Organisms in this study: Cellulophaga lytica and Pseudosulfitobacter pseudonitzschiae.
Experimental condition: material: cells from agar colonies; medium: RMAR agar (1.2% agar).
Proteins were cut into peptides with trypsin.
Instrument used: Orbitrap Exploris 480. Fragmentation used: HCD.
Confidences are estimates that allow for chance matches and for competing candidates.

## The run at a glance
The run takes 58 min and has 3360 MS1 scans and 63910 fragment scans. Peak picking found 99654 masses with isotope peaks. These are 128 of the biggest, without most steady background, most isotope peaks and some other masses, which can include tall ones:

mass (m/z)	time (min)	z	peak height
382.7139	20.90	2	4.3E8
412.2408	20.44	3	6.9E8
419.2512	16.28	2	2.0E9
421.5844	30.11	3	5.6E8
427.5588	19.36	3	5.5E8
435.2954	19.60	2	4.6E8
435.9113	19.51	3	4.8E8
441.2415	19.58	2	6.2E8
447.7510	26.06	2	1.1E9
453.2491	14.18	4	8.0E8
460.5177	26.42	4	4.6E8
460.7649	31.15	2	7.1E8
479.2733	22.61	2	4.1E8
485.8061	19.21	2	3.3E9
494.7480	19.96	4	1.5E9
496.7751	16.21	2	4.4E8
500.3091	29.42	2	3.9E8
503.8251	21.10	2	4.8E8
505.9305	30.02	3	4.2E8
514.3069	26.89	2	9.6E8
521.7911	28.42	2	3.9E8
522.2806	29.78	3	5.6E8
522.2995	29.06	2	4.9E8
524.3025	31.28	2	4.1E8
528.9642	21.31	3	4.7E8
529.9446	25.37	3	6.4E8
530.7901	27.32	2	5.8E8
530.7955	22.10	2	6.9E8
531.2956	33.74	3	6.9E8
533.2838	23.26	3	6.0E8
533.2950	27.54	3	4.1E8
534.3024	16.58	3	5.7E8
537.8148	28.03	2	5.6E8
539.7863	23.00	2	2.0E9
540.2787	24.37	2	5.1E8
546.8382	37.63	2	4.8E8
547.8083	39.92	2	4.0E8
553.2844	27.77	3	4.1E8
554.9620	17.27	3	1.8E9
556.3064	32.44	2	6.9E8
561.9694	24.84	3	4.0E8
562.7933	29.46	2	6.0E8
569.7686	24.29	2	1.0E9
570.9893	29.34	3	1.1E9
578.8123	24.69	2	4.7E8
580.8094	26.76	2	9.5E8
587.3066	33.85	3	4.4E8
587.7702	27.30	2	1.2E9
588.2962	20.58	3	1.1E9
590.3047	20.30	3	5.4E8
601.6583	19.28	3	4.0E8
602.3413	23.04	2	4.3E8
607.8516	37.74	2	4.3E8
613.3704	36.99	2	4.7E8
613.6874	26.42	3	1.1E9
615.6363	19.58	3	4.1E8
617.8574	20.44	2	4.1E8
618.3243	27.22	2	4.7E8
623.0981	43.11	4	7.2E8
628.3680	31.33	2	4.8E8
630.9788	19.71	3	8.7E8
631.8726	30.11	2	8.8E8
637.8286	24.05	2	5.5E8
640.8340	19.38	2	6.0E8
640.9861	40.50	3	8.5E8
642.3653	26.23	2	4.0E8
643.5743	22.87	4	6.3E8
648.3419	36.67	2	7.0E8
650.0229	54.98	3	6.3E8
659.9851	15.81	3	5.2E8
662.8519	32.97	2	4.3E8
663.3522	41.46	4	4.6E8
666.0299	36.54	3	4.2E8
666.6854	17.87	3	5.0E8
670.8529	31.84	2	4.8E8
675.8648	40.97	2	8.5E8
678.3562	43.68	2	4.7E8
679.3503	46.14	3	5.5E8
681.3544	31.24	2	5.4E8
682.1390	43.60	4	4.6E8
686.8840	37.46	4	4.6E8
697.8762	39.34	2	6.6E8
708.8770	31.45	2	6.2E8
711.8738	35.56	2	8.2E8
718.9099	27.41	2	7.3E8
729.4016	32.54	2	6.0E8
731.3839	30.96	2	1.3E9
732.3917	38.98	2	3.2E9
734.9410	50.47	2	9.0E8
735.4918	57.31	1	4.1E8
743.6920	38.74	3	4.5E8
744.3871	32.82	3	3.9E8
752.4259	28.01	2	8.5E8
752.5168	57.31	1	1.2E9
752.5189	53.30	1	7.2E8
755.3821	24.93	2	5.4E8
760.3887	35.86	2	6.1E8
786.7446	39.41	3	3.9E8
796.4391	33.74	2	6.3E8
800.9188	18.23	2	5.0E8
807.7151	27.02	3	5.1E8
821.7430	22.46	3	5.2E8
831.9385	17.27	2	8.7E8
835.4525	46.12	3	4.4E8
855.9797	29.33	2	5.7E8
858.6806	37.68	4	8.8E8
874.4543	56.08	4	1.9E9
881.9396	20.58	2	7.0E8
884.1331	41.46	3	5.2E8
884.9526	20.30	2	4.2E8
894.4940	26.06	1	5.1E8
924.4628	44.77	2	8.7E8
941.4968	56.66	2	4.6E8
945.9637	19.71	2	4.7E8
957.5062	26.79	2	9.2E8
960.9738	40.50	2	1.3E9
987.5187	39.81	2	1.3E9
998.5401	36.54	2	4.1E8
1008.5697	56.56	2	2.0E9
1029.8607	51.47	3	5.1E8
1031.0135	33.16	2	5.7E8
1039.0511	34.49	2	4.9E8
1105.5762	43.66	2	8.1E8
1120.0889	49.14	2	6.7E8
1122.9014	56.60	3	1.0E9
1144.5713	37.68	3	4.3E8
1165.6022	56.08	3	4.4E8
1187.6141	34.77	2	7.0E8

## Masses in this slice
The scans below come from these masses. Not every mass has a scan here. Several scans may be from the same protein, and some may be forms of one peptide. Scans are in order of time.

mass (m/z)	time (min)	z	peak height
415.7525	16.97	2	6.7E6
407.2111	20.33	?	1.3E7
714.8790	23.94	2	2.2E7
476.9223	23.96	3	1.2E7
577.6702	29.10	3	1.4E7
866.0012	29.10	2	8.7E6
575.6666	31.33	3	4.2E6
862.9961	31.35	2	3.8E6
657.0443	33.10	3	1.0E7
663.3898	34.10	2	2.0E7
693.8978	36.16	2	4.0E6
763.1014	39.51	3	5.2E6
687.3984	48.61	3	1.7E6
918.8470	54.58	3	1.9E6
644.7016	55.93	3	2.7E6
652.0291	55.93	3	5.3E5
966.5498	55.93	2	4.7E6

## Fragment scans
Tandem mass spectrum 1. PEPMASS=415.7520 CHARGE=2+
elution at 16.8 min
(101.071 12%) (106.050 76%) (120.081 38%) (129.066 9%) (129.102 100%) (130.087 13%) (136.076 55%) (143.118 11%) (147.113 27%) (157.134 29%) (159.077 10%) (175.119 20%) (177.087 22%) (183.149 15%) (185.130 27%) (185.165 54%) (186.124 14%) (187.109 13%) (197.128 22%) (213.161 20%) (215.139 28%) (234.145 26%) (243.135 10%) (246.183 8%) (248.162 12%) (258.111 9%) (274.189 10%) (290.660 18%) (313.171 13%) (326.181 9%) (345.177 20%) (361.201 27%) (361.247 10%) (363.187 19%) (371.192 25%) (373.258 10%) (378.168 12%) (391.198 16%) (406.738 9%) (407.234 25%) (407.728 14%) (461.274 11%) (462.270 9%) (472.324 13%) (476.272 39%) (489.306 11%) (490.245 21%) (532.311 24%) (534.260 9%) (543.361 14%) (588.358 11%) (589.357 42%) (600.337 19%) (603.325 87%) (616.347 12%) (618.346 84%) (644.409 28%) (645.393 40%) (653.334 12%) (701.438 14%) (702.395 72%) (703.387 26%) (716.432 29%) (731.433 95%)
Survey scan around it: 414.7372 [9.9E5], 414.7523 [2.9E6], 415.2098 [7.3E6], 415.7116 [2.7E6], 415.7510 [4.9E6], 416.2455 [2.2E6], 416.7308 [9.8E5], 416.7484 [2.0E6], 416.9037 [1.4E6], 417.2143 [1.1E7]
Likeliest peptide: VLEQLTK
Chance of being right: 95%
From: ATP synthase subunit delta (atpH, F0RHV4)
Fragment ions:
m/z 147.113: y1
m/z 248.162: y2
m/z 361.247: y3
m/z 489.306: y4
m/z 618.346: y5
m/z 731.433: y6
m/z 213.161: b2
m/z 129.102: y1-18
m/z 130.087: y1-17
m/z 600.337: y5-18
m/z 185.165: a2
m/z 371.192: LEQ internal
m/z 101.071: Imm-Q

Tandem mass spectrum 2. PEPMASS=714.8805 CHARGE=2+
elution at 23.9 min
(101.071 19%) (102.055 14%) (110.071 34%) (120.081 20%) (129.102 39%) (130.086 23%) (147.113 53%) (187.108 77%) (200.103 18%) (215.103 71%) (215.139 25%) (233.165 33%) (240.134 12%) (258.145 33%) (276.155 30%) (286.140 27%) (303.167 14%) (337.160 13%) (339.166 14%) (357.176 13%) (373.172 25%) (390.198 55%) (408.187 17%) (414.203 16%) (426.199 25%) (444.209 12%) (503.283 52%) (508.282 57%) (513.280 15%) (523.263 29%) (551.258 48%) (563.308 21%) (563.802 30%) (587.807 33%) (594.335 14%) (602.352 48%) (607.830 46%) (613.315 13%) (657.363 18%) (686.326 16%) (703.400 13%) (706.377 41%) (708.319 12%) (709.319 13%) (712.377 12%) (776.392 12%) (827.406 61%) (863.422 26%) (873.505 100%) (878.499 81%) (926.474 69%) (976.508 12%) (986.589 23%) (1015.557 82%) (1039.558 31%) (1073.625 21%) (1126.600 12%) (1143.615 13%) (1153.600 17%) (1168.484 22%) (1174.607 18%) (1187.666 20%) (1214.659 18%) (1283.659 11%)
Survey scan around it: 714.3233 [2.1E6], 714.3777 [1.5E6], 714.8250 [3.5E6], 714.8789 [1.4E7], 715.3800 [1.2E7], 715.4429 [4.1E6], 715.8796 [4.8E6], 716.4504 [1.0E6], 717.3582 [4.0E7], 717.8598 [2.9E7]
Likeliest peptide: DVAQHYIVLNEK
Chance of being right: 99%
From: ATP synthase subunit delta (atpH, F0RHV4)
Fragment ions:
m/z 147.113: y1
m/z 276.155: y2
m/z 390.198: y3
m/z 503.283: y4
m/z 602.352: y5
m/z 878.499: y7
m/z 1015.557: y8
m/z 508.282: y8^2
m/z 1143.615: y9
m/z 1214.659: y10
m/z 607.830: y10^2
m/z 657.363: y11^2
m/z 215.103: b2
m/z 286.140: b3
m/z 414.203: b4
m/z 551.258: b5
m/z 827.406: b7
m/z 926.474: b8
m/z 1039.558: b9
m/z 1153.600: b10
m/z 129.102: y1-18
m/z 130.086: y1-17
m/z 373.172: y3-17
m/z 1126.600: y9-17
m/z 563.308: y9-18^2
m/z 563.802: y9-17^2
m/z 187.108: a2
m/z 258.145: a3
m/z 523.263: a5
m/z 200.103: AQ internal
m/z 337.160: AQH internal
m/z 513.280: HYIV internal
m/z 101.071: Imm-Q
m/z 102.055: Imm-E
m/z 110.071: Imm-H
Probably co-isolated: ELNSIGLEVEKAK (2+), giving b3 357.176, b4 444.209, y6 703.400, y8 873.505, y9 986.589, y10 1073.625, y11 1187.666

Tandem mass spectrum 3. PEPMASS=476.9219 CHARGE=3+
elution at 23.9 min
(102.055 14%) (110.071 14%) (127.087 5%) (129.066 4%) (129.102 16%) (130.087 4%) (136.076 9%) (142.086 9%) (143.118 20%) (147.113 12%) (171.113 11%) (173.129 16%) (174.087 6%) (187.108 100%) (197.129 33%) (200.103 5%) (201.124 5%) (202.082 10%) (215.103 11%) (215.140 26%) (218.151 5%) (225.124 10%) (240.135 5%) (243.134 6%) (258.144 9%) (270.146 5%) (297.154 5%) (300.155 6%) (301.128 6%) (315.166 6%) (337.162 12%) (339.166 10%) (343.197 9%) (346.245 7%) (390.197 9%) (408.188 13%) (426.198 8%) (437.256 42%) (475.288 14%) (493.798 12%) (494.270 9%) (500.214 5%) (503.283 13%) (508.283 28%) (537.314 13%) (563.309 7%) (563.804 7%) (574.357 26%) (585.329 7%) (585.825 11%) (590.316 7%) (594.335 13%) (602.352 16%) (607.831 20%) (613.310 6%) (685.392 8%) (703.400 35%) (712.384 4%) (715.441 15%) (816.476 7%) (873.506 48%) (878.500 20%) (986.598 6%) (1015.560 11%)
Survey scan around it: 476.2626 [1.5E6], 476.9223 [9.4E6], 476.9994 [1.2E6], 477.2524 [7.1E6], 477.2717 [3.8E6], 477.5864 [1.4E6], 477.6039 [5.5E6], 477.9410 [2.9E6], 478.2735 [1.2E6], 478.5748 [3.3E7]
The same neutral mass as scan 2, in a different charge state and at about the same time. Recurring here: scan 2's y1, y3, y4, y5, y7, y8, y8^2 and y10^2.
Likeliest peptide: DVAQHYIVLNEK
Chance of being right: 99%
From: ATP synthase subunit delta (atpH, F0RHV4)
Fragment ions:
m/z 147.113: y1
m/z 390.197: y3
m/z 503.283: y4
m/z 602.352: y5
m/z 715.441: y6
m/z 878.500: y7
m/z 1015.560: y8
m/z 508.283: y8^2
m/z 607.831: y10^2
m/z 215.103: b2
m/z 129.102: y1-18
m/z 130.087: y1-17
m/z 585.329: y5-17
m/z 563.309: y9-18^2
m/z 563.804: y9-17^2
m/z 187.108: a2
m/z 258.144: a3
m/z 337.162: AQH internal
m/z 102.055: Imm-E
m/z 110.071: Imm-H
m/z 136.076: Imm-Y
Probably co-isolated: ELNSIGLEVEKAK (3+), giving y2 218.151, b2 243.134, y3 346.245, y4 475.288, y5 574.357, y6 703.400, y8 873.506

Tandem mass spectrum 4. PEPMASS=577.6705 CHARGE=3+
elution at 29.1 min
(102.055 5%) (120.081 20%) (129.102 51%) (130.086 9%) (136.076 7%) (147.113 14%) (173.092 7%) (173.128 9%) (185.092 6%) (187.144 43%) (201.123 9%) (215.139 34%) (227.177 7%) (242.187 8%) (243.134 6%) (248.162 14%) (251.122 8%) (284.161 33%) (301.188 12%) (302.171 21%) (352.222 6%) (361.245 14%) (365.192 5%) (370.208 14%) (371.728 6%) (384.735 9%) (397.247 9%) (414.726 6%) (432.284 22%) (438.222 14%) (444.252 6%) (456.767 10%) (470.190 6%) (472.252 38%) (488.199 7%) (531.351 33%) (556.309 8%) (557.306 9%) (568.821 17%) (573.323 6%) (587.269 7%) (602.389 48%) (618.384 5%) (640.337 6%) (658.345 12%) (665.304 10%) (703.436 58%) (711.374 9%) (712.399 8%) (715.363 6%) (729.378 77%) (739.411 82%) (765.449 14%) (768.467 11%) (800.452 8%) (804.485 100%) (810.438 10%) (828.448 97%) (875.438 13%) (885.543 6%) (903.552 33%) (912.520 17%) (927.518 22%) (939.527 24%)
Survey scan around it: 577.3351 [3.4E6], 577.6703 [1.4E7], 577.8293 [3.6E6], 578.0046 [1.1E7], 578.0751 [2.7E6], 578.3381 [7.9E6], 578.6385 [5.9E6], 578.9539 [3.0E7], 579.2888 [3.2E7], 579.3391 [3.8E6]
Likeliest peptide: LKGEETAVVTTAVALTK
Chance of being right: 99%
From: ATP synthase subunit delta (atpH, F0RHV4)
Fragment ions:
m/z 147.113: y1
m/z 248.162: y2
m/z 361.245: y3
m/z 432.284: y4
m/z 531.351: y5
m/z 602.389: y6
m/z 703.436: y7
m/z 352.222: y7^2
m/z 804.485: y8
m/z 903.552: y9
m/z 242.187: b2
m/z 658.345: b6
m/z 729.378: b7
m/z 365.192: b7^2
m/z 828.448: b8
m/z 414.726: b8^2
m/z 927.518: b9
m/z 129.102: y1-18
m/z 130.086: y1-17
m/z 885.543: y9-18
m/z 800.452: y16-18^2
m/z 640.337: b6-18
m/z 711.374: b7-18
m/z 810.438: b8-18
m/z 556.309: b11-18^2
m/z 173.092: TA internal
m/z 173.128: VT-28 internal
m/z 187.144: LT-28 internal
m/z 201.123: VT internal
m/z 215.139: LT internal
m/z 284.161: VTT-18 internal
m/z 302.171: VTT internal
m/z 102.055: Imm-E

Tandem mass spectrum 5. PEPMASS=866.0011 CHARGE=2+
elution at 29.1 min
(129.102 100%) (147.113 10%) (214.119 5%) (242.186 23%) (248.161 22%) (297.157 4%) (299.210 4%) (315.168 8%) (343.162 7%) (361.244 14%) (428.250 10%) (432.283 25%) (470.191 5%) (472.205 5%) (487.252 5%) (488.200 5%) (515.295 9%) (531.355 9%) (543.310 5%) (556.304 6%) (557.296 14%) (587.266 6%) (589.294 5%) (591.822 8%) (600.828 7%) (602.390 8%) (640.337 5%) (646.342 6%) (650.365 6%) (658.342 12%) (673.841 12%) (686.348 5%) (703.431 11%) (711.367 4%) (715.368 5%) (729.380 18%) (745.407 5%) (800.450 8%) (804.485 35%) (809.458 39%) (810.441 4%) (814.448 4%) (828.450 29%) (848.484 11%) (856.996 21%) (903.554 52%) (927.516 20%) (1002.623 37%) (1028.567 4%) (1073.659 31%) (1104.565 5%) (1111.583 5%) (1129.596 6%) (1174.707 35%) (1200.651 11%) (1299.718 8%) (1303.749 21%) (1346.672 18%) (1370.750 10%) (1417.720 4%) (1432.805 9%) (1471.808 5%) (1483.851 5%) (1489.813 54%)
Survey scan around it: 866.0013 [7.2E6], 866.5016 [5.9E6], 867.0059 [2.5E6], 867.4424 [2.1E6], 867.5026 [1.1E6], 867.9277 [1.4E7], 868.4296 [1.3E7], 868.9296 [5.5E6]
Same neutral mass as scan 4, in a different charge state and at about the same time. Shared peaks include scan 4's y2, y3, y4, y5, y6, y7, y8 and y9.
Likeliest peptide: LKGEETAVVTTAVALTK
Chance of being right: 99%
From: ATP synthase subunit delta (atpH, F0RHV4)
Fragment ions:
m/z 147.113: y1
m/z 248.161: y2
m/z 361.244: y3
m/z 432.283: y4
m/z 531.355: y5
m/z 602.390: y6
m/z 703.431: y7
m/z 804.485: y8
m/z 903.554: y9
m/z 1002.623: y10
m/z 1073.659: y11
m/z 1174.707: y12
m/z 1303.749: y13
m/z 1432.805: y14
m/z 1489.813: y15
m/z 745.407: y15^2
m/z 809.458: y16^2
m/z 242.186: b2
m/z 299.210: b3
m/z 428.250: b4
m/z 557.296: b5
m/z 658.342: b6
m/z 729.380: b7
m/z 828.450: b8
m/z 927.516: b9
m/z 1028.567: b10
m/z 1200.651: b12
m/z 600.828: b12^2
m/z 1299.718: b13
m/z 650.365: b13^2
m/z 1370.750: b14
m/z 1483.851: b15
m/z 129.102: y1-18
m/z 1471.808: y15-18
m/z 800.450: y16-18^2
m/z 640.337: b6-18
m/z 711.367: b7-18
m/z 810.441: b8-18
m/z 556.304: b11-18^2
m/z 591.822: b12-18^2
m/z 856.996: parent-18^2
m/z 297.157: KGE-18 internal
m/z 315.168: KGE internal

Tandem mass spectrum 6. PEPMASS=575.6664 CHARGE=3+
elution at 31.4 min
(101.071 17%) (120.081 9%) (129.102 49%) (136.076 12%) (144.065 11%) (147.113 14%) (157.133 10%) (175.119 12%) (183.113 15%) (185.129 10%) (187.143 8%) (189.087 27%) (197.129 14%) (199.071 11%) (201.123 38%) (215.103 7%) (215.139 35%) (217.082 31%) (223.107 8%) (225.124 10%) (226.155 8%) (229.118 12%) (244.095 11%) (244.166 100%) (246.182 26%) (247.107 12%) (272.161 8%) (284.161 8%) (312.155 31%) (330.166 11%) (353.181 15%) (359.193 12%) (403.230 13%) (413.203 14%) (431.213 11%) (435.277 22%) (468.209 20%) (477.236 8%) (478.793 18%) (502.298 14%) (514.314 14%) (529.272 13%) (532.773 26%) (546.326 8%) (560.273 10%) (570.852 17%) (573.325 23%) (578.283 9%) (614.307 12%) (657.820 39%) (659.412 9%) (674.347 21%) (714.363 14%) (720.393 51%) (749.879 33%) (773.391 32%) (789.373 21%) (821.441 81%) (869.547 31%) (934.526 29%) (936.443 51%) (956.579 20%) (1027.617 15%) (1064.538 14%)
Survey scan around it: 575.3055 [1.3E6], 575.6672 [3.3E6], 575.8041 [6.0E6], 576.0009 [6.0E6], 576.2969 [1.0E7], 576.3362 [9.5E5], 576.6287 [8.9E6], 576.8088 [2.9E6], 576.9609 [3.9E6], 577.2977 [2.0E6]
Likeliest peptide: ELQDVLASPIIKGDVK
Chance of being right: 99%
From: ATP synthase subunit delta (atpH, F0RHV4)
Fragment ions:
m/z 147.113: y1
m/z 246.182: y2
m/z 546.326: y5
m/z 659.412: y6
m/z 869.547: y8
m/z 435.277: y8^2
m/z 956.579: y9
m/z 478.793: y9^2
m/z 1027.617: y10
m/z 514.314: y10^2
m/z 570.852: y11^2
m/z 129.102: y1-18
m/z 225.124: b2-18
m/z 353.181: b3-18
m/z 468.209: b4-18
m/z 215.139: a2
m/z 272.161: LAS internal
m/z 101.071: Imm-Q

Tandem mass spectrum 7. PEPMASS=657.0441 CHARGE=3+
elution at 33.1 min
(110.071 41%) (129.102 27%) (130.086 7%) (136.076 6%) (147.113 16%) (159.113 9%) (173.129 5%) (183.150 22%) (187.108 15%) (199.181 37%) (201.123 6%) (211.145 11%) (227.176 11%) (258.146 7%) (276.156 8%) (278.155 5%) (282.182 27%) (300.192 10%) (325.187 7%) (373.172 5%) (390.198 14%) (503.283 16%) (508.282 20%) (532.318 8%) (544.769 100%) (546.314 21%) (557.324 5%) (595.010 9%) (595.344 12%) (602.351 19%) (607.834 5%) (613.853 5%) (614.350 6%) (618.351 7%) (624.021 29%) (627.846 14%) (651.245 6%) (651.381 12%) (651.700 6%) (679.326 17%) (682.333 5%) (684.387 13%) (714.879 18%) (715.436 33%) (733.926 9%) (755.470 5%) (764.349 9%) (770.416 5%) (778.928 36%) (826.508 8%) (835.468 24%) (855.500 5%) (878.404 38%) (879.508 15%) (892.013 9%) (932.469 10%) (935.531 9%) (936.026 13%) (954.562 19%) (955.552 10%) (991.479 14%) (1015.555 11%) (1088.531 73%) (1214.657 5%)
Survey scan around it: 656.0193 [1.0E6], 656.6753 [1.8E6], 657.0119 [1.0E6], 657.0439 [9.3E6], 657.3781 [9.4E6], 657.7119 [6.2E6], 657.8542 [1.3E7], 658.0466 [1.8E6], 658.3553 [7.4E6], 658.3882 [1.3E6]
Against scan 2, the neutral mass is about 540.36 Da heavier. The peaks in common include that scan's y2, y3, y4, y5, y8, y8^2, y10 and y10^2. Shifted by that mass: scan 2's b2 to 755.470 (b7 here), b3 to 826.508 (b8 here), b4 to 954.562 (b9 here).
Likeliest peptide: VSLLKDVAQHYIVLNEK
Chance of being right: 99%
From: ATP synthase subunit delta (atpH, F0RHV4)
Fragment ions:
m/z 147.113: y1
m/z 276.156: y2
m/z 390.198: y3
m/z 503.283: y4
m/z 602.351: y5
m/z 715.436: y6
m/z 1015.555: y8
m/z 508.282: y8^2
m/z 1214.657: y10
m/z 607.834: y10^2
m/z 714.879: y12^2
m/z 778.928: y13^2
m/z 835.468: y14^2
m/z 892.013: y15^2
m/z 595.010: y15^3
m/z 935.531: y16^2
m/z 624.021: y16^3
m/z 187.108: b2
m/z 300.192: b3
m/z 755.470: b7
m/z 826.508: b8
m/z 954.562: b9
m/z 546.314: b10^2
m/z 627.846: b11^2
m/z 684.387: b12^2
m/z 733.926: b13^2
m/z 129.102: y1-18
m/z 130.086: y1-17
m/z 258.146: y2-18
m/z 373.172: y3-17
m/z 770.416: y13-17^2
m/z 282.182: b3-18
m/z 159.113: a2
m/z 173.129: SL-28 internal
m/z 199.181: LL-28 internal
m/z 201.123: SL internal
m/z 227.176: LL internal
m/z 110.071: Imm-H
m/z 136.076: Imm-Y
m/z 595.344: y15^3 13C
m/z 936.026: y16^2 13C

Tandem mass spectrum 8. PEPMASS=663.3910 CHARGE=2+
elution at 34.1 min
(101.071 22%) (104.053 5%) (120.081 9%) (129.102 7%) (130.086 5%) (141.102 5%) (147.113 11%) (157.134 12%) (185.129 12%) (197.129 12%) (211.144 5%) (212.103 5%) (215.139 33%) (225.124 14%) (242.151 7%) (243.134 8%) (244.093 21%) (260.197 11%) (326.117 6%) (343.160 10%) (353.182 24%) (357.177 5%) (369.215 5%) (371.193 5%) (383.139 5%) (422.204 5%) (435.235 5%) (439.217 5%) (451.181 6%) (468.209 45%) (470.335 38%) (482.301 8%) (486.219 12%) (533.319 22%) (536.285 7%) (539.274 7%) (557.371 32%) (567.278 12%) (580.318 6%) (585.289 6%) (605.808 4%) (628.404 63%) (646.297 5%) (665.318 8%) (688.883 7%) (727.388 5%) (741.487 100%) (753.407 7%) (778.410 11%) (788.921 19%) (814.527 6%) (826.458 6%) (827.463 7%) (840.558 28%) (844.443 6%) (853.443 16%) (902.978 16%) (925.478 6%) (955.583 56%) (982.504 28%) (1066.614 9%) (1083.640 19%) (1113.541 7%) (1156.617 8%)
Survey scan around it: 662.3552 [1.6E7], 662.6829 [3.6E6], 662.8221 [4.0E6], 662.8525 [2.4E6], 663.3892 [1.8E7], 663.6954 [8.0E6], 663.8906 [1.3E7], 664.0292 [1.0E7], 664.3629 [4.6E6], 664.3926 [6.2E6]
Against scan 6, this peptide measures about 399.21 Da lighter. Recurring here: that scan's y1. Shifted by that mass: scan 6's y6 to 260.197 (y2 here), y8 to 470.335 (y4 here), y9 to 557.371 (y5 here), y10 to 628.404 (y6 here).
Likeliest peptide: ELQDVLASPIIK
Chance of being right: 99%
From: ATP synthase subunit delta (atpH, F0RHV4)
Fragment ions:
m/z 147.113: y1
m/z 260.197: y2
m/z 470.335: y4
m/z 557.371: y5
m/z 628.404: y6
m/z 741.487: y7
m/z 840.558: y8
m/z 955.583: y9
m/z 1083.640: y10
m/z 243.134: b2
m/z 371.193: b3
m/z 486.219: b4
m/z 585.289: b5
m/z 129.102: y1-18
m/z 130.086: y1-17
m/z 1066.614: y10-17
m/z 533.319: y10-18^2
m/z 225.124: b2-18
m/z 353.182: b3-18
m/z 468.209: b4-18
m/z 567.278: b5-18
m/z 215.139: a2
m/z 157.134: LA-28 internal
m/z 185.129: LA internal
m/z 211.144: PI internal
m/z 242.151: LQ internal
m/z 244.093: QD internal
m/z 343.160: QDV internal
m/z 357.177: LQD internal
m/z 369.215: LASP internal
m/z 101.071: Imm-Q

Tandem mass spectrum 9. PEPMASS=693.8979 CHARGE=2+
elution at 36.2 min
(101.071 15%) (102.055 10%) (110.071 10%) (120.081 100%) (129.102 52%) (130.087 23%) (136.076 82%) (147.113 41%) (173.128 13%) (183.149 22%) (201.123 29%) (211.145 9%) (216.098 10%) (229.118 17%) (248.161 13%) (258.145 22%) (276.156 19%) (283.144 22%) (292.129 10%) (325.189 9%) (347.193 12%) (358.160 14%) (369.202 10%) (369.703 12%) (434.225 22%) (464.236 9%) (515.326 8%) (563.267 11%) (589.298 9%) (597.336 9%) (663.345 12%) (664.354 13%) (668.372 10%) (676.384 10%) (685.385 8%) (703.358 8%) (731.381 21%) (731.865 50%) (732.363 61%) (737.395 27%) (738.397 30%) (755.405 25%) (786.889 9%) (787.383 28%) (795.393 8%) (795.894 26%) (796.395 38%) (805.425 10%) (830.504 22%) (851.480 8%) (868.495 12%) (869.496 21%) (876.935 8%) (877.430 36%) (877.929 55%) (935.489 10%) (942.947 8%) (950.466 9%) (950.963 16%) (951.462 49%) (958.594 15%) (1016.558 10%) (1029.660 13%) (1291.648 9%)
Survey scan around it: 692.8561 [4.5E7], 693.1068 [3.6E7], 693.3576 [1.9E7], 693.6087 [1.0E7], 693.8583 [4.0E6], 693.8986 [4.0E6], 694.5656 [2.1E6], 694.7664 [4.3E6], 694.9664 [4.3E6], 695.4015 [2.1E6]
Likeliest peptide: DLEAKVLEQLTK
Chance of being right: 90%
From: ATP synthase subunit delta (atpH, F0RHV4)
Fragment ions:
m/z 147.113: y1
m/z 248.161: y2
m/z 830.504: y7
m/z 958.594: y8
m/z 229.118: b2
m/z 358.160: b3
m/z 129.102: y1-18
m/z 130.087: y1-17
m/z 201.123: a2
m/z 685.385: parent-17^2
m/z 101.071: Imm-Q
m/z 102.055: Imm-E
Probably co-isolated: NTKGPVASIFYQGLDRAGESIESAEK (4+), giving b2 216.098, y2 276.156, y3 347.193, y4 434.225, y5 563.267, b6 597.336, b7 668.372, b8 755.405, b9 868.495

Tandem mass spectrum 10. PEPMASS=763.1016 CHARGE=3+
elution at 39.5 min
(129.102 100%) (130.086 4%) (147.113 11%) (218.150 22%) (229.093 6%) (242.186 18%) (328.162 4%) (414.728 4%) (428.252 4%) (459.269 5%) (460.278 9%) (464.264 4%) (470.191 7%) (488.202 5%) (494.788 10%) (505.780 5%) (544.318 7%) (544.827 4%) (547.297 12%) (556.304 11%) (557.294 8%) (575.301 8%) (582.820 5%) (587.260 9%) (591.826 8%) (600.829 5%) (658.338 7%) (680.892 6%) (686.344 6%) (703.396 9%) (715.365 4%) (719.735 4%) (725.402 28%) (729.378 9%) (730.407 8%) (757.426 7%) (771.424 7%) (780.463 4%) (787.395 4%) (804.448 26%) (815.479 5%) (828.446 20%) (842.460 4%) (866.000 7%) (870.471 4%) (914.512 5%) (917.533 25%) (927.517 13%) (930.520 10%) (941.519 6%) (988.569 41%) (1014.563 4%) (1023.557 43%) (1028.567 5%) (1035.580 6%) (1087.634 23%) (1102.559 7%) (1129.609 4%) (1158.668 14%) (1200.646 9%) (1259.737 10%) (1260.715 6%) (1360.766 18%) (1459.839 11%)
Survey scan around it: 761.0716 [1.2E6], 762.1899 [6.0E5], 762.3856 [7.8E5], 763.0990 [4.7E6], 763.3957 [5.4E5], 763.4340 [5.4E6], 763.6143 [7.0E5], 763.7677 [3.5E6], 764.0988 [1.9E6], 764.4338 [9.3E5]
Compared with scan 4, this peptide measures about 556.29 Da heavier. Recurring here: that scan's b2, b6, b7, b8, b8^2, b9 and y1. Shifted by that mass: scan 4's y2 to 804.448 (y7 here), y3 to 917.533 (y8 here), y4 to 988.569 (y9 here), y5 to 1087.634 (y10 here), y6 to 1158.668 (y11 here).
Likeliest peptide: LKGEETAVVTTAVALTKDLEAK
Chance of being right: 99%
From: ATP synthase subunit delta (atpH, F0RHV4)
Fragment ions:
m/z 147.113: y1
m/z 218.150: y2
m/z 460.278: y4
m/z 575.301: y5
m/z 703.396: y6
m/z 804.448: y7
m/z 917.533: y8
m/z 459.269: y8^2
m/z 988.569: y9
m/z 494.788: y9^2
m/z 1087.634: y10
m/z 544.318: y10^2
m/z 1158.668: y11
m/z 1259.737: y12
m/z 1360.766: y13
m/z 680.892: y13^2
m/z 1459.839: y14
m/z 815.479: y16^2
m/z 866.000: y17^2
m/z 930.520: y18^2
m/z 1023.557: y20^2
m/z 725.402: y21^3
m/z 242.186: b2
m/z 428.252: b4
m/z 557.294: b5
m/z 658.338: b6
m/z 729.378: b7
m/z 828.446: b8
m/z 414.728: b8^2
m/z 927.517: b9
m/z 464.264: b9^2
m/z 1028.567: b10
m/z 1129.609: b11
m/z 1200.646: b12
m/z 600.829: b12^2
m/z 914.512: b18^2
m/z 1035.580: b20^2
m/z 129.102: y1-18
m/z 130.086: y1-17
m/z 505.780: b10-18^2
m/z 556.304: b11-18^2
m/z 591.826: b12-18^2
m/z 757.426: parent-17^3

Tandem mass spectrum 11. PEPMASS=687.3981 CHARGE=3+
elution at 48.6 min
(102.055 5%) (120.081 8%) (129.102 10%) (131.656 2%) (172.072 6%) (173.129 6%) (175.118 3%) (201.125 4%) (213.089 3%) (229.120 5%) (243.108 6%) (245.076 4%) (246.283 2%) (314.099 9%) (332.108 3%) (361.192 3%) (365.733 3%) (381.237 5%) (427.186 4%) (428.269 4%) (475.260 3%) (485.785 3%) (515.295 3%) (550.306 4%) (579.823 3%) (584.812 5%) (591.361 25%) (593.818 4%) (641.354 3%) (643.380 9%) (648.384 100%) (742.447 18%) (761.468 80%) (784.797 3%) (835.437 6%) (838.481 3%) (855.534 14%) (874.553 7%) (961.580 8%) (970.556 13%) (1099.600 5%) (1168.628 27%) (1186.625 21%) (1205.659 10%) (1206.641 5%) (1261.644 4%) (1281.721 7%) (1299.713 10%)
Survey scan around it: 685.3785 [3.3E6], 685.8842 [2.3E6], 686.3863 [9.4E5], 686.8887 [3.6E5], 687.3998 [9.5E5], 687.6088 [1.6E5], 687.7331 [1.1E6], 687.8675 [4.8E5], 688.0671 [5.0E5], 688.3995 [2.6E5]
Likeliest peptide: KVSITNVIDESIIGGFVLR
Chance of being right: 99%
From: ATP synthase subunit delta (atpH, F0RHV4)
Fragment ions:
m/z 175.118: y1
m/z 591.361: y5
m/z 648.384: y6
m/z 761.468: y7
m/z 381.237: y7^2
m/z 874.553: y8
m/z 961.580: y9
m/z 1205.659: y11
m/z 643.380: b6
m/z 742.447: b7
m/z 855.534: b8
m/z 428.269: b8^2
m/z 970.556: b9
m/z 485.785: b9^2
m/z 1099.600: b10
m/z 550.306: b10^2
m/z 1186.625: b11
m/z 593.818: b11^2
m/z 1299.713: b12
m/z 1168.628: b11-18
m/z 584.812: b11-18^2
m/z 1281.721: b12-18
m/z 641.354: b12-18^2
m/z 173.129: SI-28 internal
m/z 201.125: SI internal
m/z 229.120: ID internal
m/z 245.076: DE internal
m/z 314.099: DES-18 internal
m/z 332.108: DES internal
m/z 102.055: Imm-E
m/z 120.081: Imm-F

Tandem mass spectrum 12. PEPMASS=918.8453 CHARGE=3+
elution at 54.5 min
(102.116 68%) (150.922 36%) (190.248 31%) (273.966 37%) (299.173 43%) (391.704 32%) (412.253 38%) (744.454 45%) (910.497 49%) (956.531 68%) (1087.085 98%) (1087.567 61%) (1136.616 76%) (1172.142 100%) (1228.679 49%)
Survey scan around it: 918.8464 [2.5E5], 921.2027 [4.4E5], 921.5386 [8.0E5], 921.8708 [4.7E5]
Likeliest peptide: NALLAVFTGSHSISEGLISLLVDNKR
Chance of being right: 60%
From: ATP synthase subunit delta (atpH, F0RHV4), if the peptide is right
Fragment ions:
m/z 1087.085: y20^2
m/z 1136.616: y21^2
m/z 1172.142: y22^2
m/z 1228.679: y23^2
m/z 299.173: b3
m/z 412.253: b4
m/z 956.531: b10-18

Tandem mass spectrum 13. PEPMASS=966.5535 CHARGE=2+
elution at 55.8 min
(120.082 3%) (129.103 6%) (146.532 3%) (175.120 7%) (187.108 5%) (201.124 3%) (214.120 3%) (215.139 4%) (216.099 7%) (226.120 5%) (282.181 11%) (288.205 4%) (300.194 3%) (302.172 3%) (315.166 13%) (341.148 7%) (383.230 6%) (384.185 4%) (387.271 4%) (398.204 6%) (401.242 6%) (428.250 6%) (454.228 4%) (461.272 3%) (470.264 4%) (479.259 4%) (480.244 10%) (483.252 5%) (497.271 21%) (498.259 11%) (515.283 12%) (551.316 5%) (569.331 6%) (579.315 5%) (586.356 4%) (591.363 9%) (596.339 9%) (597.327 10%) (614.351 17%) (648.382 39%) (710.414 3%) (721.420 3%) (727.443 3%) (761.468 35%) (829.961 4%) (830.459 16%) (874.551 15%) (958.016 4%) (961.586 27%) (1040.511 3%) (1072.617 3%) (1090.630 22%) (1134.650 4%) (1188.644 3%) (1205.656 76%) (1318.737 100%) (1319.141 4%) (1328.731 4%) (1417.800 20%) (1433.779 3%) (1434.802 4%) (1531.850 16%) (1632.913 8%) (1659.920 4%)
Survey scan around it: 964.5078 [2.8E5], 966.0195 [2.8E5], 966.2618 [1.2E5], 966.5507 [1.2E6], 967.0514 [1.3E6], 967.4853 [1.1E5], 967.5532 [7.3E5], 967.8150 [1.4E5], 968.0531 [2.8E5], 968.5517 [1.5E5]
Relative to scan 11, this peptide measures about 128.08 Da lighter. Recurring here: scan 11's y1, y5, y6, y7, y8, y9 and y11. Shifted by that mass: scan 11's b8 to 727.443 (b7 here).
Likeliest peptide: VSITNVIDESIIGGFVLR
Chance of being right: 90%
From: ATP synthase subunit delta (atpH, F0RHV4)
Fragment ions:
m/z 175.120: y1
m/z 288.205: y2
m/z 387.271: y3
m/z 591.363: y5
m/z 648.382: y6
m/z 761.468: y7
m/z 874.551: y8
m/z 961.586: y9
m/z 1090.630: y10
m/z 1205.656: y11
m/z 1318.737: y12
m/z 1417.800: y13
m/z 1531.850: y14
m/z 1632.913: y15
m/z 187.108: b2
m/z 300.194: b3
m/z 401.242: b4
m/z 515.283: b5
m/z 614.351: b6
m/z 727.443: b7
m/z 1072.617: y10-18
m/z 1188.644: y11-17
m/z 282.181: b3-18
m/z 383.230: b4-18
m/z 497.271: b5-18
m/z 498.259: b5-17
m/z 596.339: b6-18
m/z 597.327: b6-17
m/z 710.414: b7-17
m/z 586.356: a6
m/z 201.124: SI internal
m/z 214.120: NV internal
m/z 215.139: IT internal
m/z 216.099: TN internal
m/z 302.172: SIT internal
m/z 315.166: TNV internal
m/z 428.250: ITNV internal
m/z 120.082: Imm-F

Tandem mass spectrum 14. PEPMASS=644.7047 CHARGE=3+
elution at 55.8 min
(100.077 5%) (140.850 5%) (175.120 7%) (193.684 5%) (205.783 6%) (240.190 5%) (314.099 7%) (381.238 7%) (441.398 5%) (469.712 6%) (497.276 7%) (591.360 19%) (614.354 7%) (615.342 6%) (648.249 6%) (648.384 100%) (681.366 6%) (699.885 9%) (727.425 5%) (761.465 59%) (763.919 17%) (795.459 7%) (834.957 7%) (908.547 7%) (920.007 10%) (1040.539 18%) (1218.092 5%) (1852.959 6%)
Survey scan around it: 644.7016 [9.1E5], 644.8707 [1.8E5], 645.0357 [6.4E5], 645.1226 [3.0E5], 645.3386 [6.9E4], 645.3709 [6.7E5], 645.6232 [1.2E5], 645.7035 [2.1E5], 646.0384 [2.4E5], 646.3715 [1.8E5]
Same neutral mass as scan 13, at another charge and at about the same time. The peaks in common include scan 13's b6, y1, y5, y6 and y7.
Likeliest peptide: VSITNVIDESIIGGFVLR
Chance of being right: 90%
From: ATP synthase subunit delta (atpH, F0RHV4)
Fragment ions:
m/z 175.120: y1
m/z 591.360: y5
m/z 648.384: y6
m/z 761.465: y7
m/z 381.238: y7^2
m/z 614.354: b6
m/z 727.425: b7
m/z 497.276: b5-18
m/z 1040.539: b10-18

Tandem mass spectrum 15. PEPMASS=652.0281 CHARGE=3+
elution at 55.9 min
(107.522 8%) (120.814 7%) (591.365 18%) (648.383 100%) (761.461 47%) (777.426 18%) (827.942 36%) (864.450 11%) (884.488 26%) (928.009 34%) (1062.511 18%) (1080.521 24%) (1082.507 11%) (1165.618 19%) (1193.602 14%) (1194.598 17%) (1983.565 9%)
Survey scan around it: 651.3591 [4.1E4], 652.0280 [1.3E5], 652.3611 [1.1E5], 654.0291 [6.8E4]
Against scan 13, this peptide measures about 21.97 Da heavier. Shared peaks include scan 13's y5, y6 and y7.
Likeliest peptide: VSITNVIDESIIGGFVLR plus a sodium ion in place of a proton (+21.982 Da), site not determined
Chance of being right: 90%
From: ATP synthase subunit delta (atpH, F0RHV4)
Fragment ions:
m/z 591.365: y5
m/z 648.383: y6
m/z 761.461: y7
m/z 777.426: y14^2
m/z 827.942: y15^2
m/z 884.488: y16^2
m/z 928.009: y17^2
m/z 864.450: b8
m/z 1080.521: b10
m/z 1193.602: b11
m/z 1062.511: b10-18
m/z 1165.618: a11
m/z 1194.598: b11 13C

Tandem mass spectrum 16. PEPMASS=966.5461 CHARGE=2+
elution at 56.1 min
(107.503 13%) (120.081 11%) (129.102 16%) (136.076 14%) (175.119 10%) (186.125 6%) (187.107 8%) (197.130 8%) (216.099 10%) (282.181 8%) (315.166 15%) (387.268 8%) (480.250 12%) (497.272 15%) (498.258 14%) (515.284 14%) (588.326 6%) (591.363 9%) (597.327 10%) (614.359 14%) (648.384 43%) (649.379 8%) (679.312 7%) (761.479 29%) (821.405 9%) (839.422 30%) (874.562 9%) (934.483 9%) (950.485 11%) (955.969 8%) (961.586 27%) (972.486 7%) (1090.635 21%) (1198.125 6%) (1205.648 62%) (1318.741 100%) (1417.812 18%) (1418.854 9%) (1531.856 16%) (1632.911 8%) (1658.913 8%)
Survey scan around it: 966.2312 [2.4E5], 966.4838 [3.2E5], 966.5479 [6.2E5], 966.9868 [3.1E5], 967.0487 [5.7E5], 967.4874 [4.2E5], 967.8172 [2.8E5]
Same neutral mass as scan 14, at another charge and at about the same time. The peaks in common include scan 14's b6, y1, y5, y6 and y7.
Likeliest peptide: VSITNVIDESIIGGFVLR
Chance of being right: 99%
From: ATP synthase subunit delta (atpH, F0RHV4)
Fragment ions:
m/z 175.119: y1
m/z 387.268: y3
m/z 591.363: y5
m/z 648.384: y6
m/z 761.479: y7
m/z 874.562: y8
m/z 961.586: y9
m/z 1090.635: y10
m/z 1205.648: y11
m/z 1318.741: y12
m/z 1417.812: y13
m/z 1531.856: y14
m/z 1632.911: y15
m/z 187.107: b2
m/z 515.284: b5
m/z 614.359: b6
m/z 282.181: b3-18
m/z 497.272: b5-18
m/z 498.258: b5-17
m/z 597.327: b6-17
m/z 216.099: TN internal
m/z 315.166: TNV internal
m/z 120.081: Imm-F

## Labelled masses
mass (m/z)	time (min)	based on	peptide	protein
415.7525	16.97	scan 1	VLEQLTK	atpH
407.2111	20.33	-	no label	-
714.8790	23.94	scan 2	DVAQHYIVLNEK	atpH
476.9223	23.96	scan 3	DVAQHYIVLNEK	atpH
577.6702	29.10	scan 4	LKGEETAVVTTAVALTK	atpH
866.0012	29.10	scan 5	LKGEETAVVTTAVALTK	atpH
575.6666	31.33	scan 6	ELQDVLASPIIKGDVK	atpH
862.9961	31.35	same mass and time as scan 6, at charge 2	ELQDVLASPIIKGDVK	atpH
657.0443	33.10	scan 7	VSLLKDVAQHYIVLNEK	atpH
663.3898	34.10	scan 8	ELQDVLASPIIK	atpH
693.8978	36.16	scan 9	DLEAKVLEQLTK	atpH
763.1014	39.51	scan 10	LKGEETAVVTTAVALTKDLEAK	atpH
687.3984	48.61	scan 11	KVSITNVIDESIIGGFVLR	atpH
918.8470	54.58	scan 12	NALLAVFTGSHSISEGLISLLVDNKR (uncertain)	atpH, if the peptide is right
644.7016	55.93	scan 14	VSITNVIDESIIGGFVLR	atpH
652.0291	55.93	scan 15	VSITNVIDESIIGGFVLR + a sodium ion in place of a proton (+21.982 Da) (site open)	atpH
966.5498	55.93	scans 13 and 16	VSITNVIDESIIGGFVLR	atpH

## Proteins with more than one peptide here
- Scans 1, 2, 3, 4, 5, 6, 7, 8, 9, 10, 11, 13, 14, 15 and 16: 10 peptides of ATP synthase subunit delta (atpH, F0RHV4). These scans cover residues 43-58, 86-131 and 136-154 of its 179 residues. Scan 12 may belong here too.